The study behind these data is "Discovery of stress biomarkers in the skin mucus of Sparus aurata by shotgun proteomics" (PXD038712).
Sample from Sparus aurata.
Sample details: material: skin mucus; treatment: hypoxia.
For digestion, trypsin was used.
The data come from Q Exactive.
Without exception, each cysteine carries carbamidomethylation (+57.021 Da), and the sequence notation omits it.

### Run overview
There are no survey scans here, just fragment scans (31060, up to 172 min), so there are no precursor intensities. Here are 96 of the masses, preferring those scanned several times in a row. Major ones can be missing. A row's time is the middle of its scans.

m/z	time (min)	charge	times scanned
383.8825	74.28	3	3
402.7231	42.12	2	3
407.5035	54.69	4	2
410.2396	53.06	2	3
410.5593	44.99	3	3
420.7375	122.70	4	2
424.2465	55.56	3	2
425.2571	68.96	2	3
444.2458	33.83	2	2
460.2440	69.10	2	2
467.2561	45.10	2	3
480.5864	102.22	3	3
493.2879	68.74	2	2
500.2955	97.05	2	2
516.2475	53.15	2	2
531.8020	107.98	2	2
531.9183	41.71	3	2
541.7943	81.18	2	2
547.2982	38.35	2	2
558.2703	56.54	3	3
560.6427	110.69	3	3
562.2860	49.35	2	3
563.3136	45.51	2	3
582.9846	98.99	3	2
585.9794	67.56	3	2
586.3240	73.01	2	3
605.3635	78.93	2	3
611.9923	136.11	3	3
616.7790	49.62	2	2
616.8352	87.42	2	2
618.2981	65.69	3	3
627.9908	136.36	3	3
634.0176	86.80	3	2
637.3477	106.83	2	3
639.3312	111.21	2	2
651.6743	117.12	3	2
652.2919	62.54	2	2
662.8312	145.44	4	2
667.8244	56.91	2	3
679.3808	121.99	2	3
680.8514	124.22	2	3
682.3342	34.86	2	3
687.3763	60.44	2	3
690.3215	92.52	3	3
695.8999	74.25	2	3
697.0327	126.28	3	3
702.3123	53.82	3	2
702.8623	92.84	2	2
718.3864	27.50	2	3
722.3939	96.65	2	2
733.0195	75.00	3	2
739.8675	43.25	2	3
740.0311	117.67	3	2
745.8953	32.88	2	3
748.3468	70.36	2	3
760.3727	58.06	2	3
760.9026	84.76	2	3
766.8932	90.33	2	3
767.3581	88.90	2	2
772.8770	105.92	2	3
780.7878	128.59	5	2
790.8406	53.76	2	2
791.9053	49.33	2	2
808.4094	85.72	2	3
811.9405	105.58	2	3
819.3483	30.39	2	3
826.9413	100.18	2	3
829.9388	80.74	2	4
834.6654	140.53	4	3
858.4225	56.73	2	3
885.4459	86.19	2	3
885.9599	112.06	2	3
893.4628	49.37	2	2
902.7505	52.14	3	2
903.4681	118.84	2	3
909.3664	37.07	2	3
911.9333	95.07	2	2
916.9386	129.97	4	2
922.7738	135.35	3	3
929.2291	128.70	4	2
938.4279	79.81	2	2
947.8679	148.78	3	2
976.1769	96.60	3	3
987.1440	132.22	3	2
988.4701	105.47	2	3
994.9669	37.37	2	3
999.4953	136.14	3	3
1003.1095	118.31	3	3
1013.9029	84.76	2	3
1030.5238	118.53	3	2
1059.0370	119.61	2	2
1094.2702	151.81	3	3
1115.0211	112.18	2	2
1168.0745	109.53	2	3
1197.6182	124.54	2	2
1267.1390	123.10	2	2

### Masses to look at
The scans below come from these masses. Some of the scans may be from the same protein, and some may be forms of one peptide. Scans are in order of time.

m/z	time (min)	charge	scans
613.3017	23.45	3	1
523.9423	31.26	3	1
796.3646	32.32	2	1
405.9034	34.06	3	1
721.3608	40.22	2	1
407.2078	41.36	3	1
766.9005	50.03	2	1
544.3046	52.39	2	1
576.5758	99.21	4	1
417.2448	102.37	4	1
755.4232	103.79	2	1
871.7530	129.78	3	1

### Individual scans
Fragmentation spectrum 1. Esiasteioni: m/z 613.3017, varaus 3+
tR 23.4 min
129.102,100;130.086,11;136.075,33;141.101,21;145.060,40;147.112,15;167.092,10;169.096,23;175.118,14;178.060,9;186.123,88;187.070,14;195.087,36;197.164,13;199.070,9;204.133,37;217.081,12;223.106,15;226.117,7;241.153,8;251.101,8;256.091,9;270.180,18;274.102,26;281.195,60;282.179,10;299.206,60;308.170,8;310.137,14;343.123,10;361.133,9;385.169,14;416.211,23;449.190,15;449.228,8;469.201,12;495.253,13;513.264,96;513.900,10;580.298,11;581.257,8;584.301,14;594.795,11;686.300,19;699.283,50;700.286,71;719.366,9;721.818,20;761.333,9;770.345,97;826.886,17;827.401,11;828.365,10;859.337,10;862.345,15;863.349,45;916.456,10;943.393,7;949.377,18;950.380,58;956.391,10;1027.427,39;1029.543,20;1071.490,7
Putative peptide: GKLPAGGADKDDEAPPDGK [99%]
Protein: Zgc:77056 (KIAA1143, A0A671VNJ4)
Peak labels: 129.10: y1-18, 130.09: y1-17, 141.10: b3-18^2, 147.11: y1, 169.10: b2-17, 186.12: b2, 187.07: int(AD), 204.13: y2, 226.12: int(PAG), 281.20: b3-18, 282.18: b3-17, 299.21: b3, 310.14: int(PPD), 416.21: y4, 469.20: int(PAGGAD), 495.25: y5-18, 513.26: y5, 513.90: y16^3, 584.30: y6, 686.30: y14^2, 721.82: y15^2, 761.33: y16-18^2, 770.35: y16^2, 826.89: y17^2, 828.37: y8, 943.39: y9, 1071.49: y10
Probable second peptide in the scan: SGESYSYNCR, charge 2, m/z 611.74; its peaks: 145.06: b2, 175.12: y1, 274.10: b3, 361.13: b4, 449.19: y3, 699.28: y5, 862.35: y6, 949.38: y7

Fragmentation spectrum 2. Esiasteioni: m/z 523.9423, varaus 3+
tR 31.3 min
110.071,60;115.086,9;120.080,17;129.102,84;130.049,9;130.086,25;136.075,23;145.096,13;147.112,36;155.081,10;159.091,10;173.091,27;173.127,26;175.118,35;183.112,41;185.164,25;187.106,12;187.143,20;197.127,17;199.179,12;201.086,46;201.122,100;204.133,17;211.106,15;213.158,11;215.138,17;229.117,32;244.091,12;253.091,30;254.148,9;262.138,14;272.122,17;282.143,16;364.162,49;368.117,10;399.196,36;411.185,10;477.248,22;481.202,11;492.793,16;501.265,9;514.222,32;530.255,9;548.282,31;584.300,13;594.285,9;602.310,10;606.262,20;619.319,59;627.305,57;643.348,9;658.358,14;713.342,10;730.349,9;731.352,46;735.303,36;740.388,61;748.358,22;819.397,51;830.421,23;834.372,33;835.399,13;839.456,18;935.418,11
Putative peptide: KAAETTEVLLDHDK [99%]
Protein: Arginine--tRNA ligase, cytoplasmic (RARS1, A0A671U902)
Peak labels: 110.07: imm H, 129.10: y1-18, 130.09: y1-17, 147.11: y1, 183.11: b2-17, 254.15: b3-17, 262.14: y2, 272.12: int(AAE), 368.12: int(DHD), 399.20: y3, 481.20: int(LDHD), 501.27: b5, 514.22: y4, 584.30: b6-18, 602.31: b6, 627.31: y5, 713.34: b7-18, 731.35: b7, 740.39: y6, 830.42: b8, 839.46: y7

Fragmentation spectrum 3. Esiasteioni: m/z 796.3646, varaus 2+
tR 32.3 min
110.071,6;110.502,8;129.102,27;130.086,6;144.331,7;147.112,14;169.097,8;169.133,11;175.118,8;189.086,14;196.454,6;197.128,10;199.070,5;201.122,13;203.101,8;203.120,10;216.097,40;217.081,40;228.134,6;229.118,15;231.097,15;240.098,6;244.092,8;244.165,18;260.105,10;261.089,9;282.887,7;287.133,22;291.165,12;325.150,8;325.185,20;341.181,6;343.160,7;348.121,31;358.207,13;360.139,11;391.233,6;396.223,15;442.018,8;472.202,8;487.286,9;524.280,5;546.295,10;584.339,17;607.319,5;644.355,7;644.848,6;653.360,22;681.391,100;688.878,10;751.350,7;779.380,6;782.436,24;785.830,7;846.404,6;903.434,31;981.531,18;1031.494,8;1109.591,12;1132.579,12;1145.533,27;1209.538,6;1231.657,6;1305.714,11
Putative peptide: SEMVNQGCTNINPK [99%]
Protein: Pseudouridylate synthase RPUSD2 (RPUSD2, A0A671YLZ5)
Peak labels: 129.10: y1-18, 130.09: y1-17, 147.11: y1, 189.09: a2, 199.07: b2-18, 217.08: b2, 244.17: y2, 325.19: int(INP), 341.18: y3-17, 348.12: b3, 358.21: y3, 846.40: y7, 903.43: y8, 1031.49: y9, 1145.53: y10

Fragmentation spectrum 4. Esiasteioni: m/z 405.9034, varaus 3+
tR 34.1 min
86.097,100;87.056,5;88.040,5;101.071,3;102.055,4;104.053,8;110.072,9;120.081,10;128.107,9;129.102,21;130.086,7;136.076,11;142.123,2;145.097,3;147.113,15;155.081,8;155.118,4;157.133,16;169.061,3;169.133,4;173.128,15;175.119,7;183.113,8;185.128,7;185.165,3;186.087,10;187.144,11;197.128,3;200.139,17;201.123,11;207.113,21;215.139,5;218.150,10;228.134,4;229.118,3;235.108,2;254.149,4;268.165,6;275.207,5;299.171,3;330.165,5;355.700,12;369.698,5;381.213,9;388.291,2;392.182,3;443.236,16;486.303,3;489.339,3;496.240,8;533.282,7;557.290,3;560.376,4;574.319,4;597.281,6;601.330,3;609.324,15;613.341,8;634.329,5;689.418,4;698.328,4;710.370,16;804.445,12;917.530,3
Putative peptide: LANIDEATLKK [99%]
Protein: Arginine--tRNA ligase, cytoplasmic (RARS1, A0A671U902)
Peak labels: 86.10: imm L/I, 87.06: imm N, 88.04: imm D, 102.06: imm E, 129.10: y1-18, 130.09: y1-17, 147.11: y1, 157.13: a2, 185.13: b2, 275.21: y2, 299.17: b3, 388.29: y3, 489.34: y4, 560.38: y5, 689.42: y6, 804.45: y7, 917.53: y8

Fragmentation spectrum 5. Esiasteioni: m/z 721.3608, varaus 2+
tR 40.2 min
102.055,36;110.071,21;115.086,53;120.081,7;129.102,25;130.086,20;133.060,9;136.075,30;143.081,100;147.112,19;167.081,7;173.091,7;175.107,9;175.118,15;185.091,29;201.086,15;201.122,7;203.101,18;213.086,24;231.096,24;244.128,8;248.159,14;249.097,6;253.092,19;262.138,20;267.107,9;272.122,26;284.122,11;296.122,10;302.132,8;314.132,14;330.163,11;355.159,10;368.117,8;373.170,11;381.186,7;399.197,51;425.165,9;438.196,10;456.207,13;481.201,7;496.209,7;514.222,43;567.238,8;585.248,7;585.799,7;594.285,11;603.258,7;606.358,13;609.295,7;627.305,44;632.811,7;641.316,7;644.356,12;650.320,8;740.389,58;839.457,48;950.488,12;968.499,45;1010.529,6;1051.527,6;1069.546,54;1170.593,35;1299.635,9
Against scan 2, this peptide measures about 128.10 Da lighter. Shared peaks include scan 2's y1, y2, y3, y4, y5, y6 and y7. Shifted by that mass: that scan's b5 to 373.17 (b4 here), b7 to 603.26 (b6 here).
Putative peptide: AAETTEVLLDHDK [99%]
Protein: Arginine--tRNA ligase, cytoplasmic (RARS1, A0A671U902)
Peak labels: 102.06: imm E, 110.07: imm H, 115.09: a2, 129.10: y1-18, 130.09: y1-17, 143.08: b2, 147.11: y1, 173.09: int(AE-28), 175.11: int(TT-28), 185.09: int(TT-18), 201.09: int(AE), 203.10: int(TT), 213.09: int(ET-18), 231.10: int(ET), 244.13: a3, 253.09: int(DH), 262.14: y2, 272.12: b3, 284.12: int(AET-18), 302.13: int(AET), 330.16: int(TEV), 355.16: b4-18, 368.12: int(DHD), 373.17: b4, 381.19: y3-18, 399.20: y3, 456.21: b5-18, 481.20: int(LDHD), 496.21: y4-18, 514.22: y4, 585.25: b6-18, 585.80: y10^2, 603.26: b6, 609.30: y5-18, 627.31: y5, 641.32: y11-18^2, 650.32: y11^2, 740.39: y6, 839.46: y7, 950.49: y8-18, 968.50: y8, 1051.53: y9-18, 1069.55: y9, 1170.59: y10, 1299.64: y11

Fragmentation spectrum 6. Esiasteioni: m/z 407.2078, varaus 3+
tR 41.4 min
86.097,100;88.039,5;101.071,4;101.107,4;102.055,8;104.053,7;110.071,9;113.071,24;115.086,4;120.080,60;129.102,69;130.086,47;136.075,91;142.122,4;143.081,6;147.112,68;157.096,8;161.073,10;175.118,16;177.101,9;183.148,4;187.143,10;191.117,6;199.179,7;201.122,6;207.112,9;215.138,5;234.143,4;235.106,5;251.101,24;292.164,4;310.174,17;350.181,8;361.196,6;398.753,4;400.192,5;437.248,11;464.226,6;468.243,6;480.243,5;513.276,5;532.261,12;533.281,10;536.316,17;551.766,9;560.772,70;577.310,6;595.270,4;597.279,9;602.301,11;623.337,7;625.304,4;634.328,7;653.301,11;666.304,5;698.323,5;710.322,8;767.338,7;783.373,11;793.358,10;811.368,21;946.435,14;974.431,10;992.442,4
Putative peptide: VGFRYEGTYK [99%]
Protein: Glucose-6-phosphate 1-dehydrogenase (G6PD, A0A671W2T6)
Peak labels: 101.11: imm K, 102.06: imm E, 120.08: imm F, 129.10: a2, 130.09: y1-17, 136.08: imm Y, 147.11: y1, 157.10: b2, 292.16: y2-18, 310.17: y2, 361.20: int(GFR), 468.24: y4, 532.26: y8^2, 551.77: y9-18^2, 560.77: y9^2, 597.28: y5

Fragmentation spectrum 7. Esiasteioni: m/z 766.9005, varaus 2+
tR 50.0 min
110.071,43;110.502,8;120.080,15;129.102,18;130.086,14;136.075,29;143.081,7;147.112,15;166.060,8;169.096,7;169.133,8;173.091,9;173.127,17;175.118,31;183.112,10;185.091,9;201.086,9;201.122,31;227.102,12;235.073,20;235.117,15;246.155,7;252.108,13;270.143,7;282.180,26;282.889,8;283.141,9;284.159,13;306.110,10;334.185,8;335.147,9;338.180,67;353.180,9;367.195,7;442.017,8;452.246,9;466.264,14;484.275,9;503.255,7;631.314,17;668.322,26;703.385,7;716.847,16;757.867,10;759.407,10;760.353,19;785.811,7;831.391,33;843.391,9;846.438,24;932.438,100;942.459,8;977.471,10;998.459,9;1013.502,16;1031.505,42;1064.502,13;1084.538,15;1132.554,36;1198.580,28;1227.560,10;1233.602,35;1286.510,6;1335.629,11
Putative peptide: LSVTTVTAEQQAER [99%]
Protein: Zinc finger protein 839 (znf839, A0A671YJP6)
Peak labels: 173.13: a2, 175.12: y1, 183.11: b2-18, 201.12: b2, 282.18: b3-18, 484.28: b5-18, 503.26: y4, 631.31: y5, 760.35: y6, 831.39: y7, 932.44: y8, 1013.50: b10-17, 1031.51: y9, 1132.55: y10, 1233.60: y11
Probable second peptide in the scan: VPHNAAVQVYDYR, charge 2, m/z 766.39; its peaks: 334.19: b3, 338.18: y2, 843.39: y6, 942.46: y7, 1084.54: y9, 1198.58: y10, 1335.63: y11

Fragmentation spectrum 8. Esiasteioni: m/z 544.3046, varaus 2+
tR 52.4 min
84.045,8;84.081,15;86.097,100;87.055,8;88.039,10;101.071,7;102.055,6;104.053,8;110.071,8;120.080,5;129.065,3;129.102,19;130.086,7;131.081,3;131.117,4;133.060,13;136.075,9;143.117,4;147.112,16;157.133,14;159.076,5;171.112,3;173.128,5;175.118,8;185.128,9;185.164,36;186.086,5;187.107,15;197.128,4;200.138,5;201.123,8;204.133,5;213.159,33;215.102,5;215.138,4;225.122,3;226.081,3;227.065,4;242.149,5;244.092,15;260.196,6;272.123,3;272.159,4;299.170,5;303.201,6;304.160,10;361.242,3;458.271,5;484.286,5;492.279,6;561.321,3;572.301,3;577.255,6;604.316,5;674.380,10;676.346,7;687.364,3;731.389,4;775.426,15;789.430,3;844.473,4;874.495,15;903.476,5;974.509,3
Against scan 4, the neutral mass is about 128.09 Da lighter. The peaks in common include scan 4's b2, b3 and y1. Moved by the same mass: that scan's y3 to 260.20 (y2 here), y4 to 361.24 (y3 here), y6 to 561.32 (y5 here), y7 to 676.35 (y6 here), y8 to 789.43 (y7 here).
Putative peptide: LANIDEATLK [99%]
Protein: Arginine--tRNA ligase, cytoplasmic (RARS1, A0A671U902)
Peak labels: 84.05: imm E-18, 84.08: imm K-17, 86.10: imm L/I, 87.06: imm N, 88.04: imm D, 102.06: imm E, 129.10: y1-18, 130.09: y1-17, 147.11: y1, 157.13: a2, 185.13: b2, 260.20: y2, 272.16: y5-18^2, 299.17: b3, 361.24: y3, 561.32: y5, 676.35: y6, 789.43: y7, 903.48: y8, 974.51: y9
Probable second peptide in the scan: VLVTGGSGLVGK, charge 2, m/z 543.83; its peaks: 204.13: y2, 213.16: b2, 303.20: y3, 674.38: y8, 775.43: y9, 874.50: y10

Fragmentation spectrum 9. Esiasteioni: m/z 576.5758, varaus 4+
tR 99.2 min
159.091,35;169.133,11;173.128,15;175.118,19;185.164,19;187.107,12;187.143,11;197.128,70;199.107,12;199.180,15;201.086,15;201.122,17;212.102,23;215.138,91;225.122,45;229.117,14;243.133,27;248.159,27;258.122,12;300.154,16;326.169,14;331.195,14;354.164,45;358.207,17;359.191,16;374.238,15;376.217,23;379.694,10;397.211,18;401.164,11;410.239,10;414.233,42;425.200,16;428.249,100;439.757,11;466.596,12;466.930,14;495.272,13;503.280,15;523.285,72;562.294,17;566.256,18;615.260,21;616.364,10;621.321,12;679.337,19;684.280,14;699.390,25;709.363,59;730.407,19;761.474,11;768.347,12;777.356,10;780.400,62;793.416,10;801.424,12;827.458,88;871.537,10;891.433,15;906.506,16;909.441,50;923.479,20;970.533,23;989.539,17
Putative peptide: VKLEGHELPPTLPDHLVPPSK [90%]
Protein: EH domain-containing protein 1 (EHD1, A0A671WGY5)
Peak labels: 331.20: y3, 397.21: b7^2, 410.24: y4-18, 428.25: y4, 466.60: y13^3, 466.93: y13^3 M+1, 495.27: y9^2, 699.39: y13^2, 793.42: b7, 906.51: b8, 989.54: y9

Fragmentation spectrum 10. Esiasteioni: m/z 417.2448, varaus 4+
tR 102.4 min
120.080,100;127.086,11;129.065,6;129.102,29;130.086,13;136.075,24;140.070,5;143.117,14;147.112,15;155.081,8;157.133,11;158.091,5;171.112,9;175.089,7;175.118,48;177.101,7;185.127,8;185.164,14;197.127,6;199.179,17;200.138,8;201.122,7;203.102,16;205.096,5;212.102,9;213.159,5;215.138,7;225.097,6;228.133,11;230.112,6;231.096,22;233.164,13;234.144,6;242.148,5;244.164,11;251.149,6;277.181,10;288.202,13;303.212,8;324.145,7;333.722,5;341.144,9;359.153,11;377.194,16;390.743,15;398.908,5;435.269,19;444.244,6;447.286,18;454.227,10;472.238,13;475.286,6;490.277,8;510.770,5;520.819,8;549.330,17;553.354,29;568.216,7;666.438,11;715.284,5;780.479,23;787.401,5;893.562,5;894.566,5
Putative peptide: TEIAGPGFINIHLKR [90%]
Protein: Arginine--tRNA ligase, cytoplasmic (RARS1, A0A671U902)
Peak labels: 120.08: imm F, 127.09: int(GP-28), 129.07: int(AG), 155.08: int(GP), 157.13: int(IA-28), 158.09: y1-17, 175.12: y1, 177.10: int(GF-28), 185.13: int(IA), 200.14: y3-17^2, 203.10: a2, 205.10: int(GF), 212.10: int(GPG), 228.13: int(IN), 231.10: b2, 242.15: int(IAG), 251.15: int(IH), 277.18: y4^2, 303.21: y2, 333.72: y5^2, 390.74: y6^2, 398.91: y10^3, 444.24: a5, 447.29: y7^2, 454.23: b5-18, 472.24: b5, 520.82: y8^2, 549.33: y9^2, 553.35: y4, 666.44: y5, 780.48: y6, 893.56: y7, 894.57: y7 M+1

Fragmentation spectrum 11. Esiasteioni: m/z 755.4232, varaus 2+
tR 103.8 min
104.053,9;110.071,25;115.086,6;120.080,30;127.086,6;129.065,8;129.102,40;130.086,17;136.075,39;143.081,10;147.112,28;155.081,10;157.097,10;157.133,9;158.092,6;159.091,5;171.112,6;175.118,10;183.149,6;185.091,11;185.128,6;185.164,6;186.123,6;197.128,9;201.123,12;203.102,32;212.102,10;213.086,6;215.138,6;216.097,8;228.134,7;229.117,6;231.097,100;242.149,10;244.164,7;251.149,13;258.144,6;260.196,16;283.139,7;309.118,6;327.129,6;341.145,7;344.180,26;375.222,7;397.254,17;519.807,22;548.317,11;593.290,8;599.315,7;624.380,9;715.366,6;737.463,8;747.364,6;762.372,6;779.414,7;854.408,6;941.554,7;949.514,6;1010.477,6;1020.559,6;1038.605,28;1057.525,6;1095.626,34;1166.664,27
Putative peptide: TEIAGPGFINIHLK [99%]
Protein: Arginine--tRNA ligase, cytoplasmic (RARS1, A0A671U902)
Peak labels: 110.07: imm H, 120.08: imm F, 127.09: int(GP-28), 129.07: int(AG), 129.10: y1-18, 130.09: y1-17, 147.11: y1, 155.08: int(GP), 157.13: int(IA-28), 185.13: int(IA), 203.10: a2, 212.10: int(GPG), 213.09: b2-18, 228.13: int(IN), 231.10: b2, 242.15: int(IAG), 251.15: int(IH), 260.20: y2, 283.14: int(AGPG), 344.18: b3, 397.25: y3, 519.81: y9^2, 548.32: y10^2, 624.38: y5, 737.46: y6, 941.55: y8, 1038.61: y9, 1095.63: y10, 1166.66: y11

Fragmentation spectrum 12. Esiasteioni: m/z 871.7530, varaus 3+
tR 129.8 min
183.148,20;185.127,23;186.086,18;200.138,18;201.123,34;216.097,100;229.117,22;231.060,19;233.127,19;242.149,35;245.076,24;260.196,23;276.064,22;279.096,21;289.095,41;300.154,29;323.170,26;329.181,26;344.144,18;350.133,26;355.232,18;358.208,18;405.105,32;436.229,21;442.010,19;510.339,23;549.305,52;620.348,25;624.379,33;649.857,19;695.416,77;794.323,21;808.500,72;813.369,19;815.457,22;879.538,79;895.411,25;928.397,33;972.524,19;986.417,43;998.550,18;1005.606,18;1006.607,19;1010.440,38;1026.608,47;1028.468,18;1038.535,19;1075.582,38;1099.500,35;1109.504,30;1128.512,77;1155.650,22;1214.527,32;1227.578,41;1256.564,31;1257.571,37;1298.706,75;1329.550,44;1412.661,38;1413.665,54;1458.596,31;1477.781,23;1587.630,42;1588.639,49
Putative peptide: LADVDHDGYLDDEEFALANHLIK [99%]
Protein: EH domain-containing protein 1 (EHD1, A0A671WGY5)
Peak labels: 185.13: b2, 260.20: y2, 300.15: b3, 344.14: int(LDD), 436.23: int(LANH), 510.34: y4, 624.38: y5, 695.42: y6, 794.32: b14^2, 808.50: y7, 879.54: y8, 986.42: b9, 1026.61: y9, 1099.50: b10, 1155.65: y10, 1214.53: b11, 1329.55: b12, 1458.60: b13, 1587.63: b14, 1588.64: b14 M+1

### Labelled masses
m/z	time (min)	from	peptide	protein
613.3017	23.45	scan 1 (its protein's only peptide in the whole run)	GKLPAGGADKDDEAPPDGK	Zgc:77056 (A0A671VNJ4) (rests on one peptide)
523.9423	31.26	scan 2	KAAETTEVLLDHDK	RARS1
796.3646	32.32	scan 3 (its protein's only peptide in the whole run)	SEMVNQGCTNINPK	RPUSD2 (rests on one peptide)
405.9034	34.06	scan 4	LANIDEATLKK	RARS1
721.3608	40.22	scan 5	AAETTEVLLDHDK	RARS1
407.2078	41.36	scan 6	VGFRYEGTYK	G6PD
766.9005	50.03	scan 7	LSVTTVTAEQQAER	znf839
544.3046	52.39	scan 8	LANIDEATLK	RARS1
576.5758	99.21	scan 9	VKLEGHELPPTLPDHLVPPSK	EHD1
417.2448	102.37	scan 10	TEIAGPGFINIHLKR	RARS1
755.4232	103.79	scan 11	TEIAGPGFINIHLK	RARS1
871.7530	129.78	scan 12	LADVDHDGYLDDEEFALANHLIK	EHD1

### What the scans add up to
- Scans 2, 4, 5, 8, 10 and 11: 6 peptides of Arginine--tRNA ligase, cytoplasmic (RARS1, A0A671U902). These scans cover residues 162-176 and 555-578 of its 668 residues.
- Scans 9 and 12: 2 peptides of EH domain-containing protein 1 (EHD1, A0A671WGY5). These scans cover residues 482-525 of its 532 residues.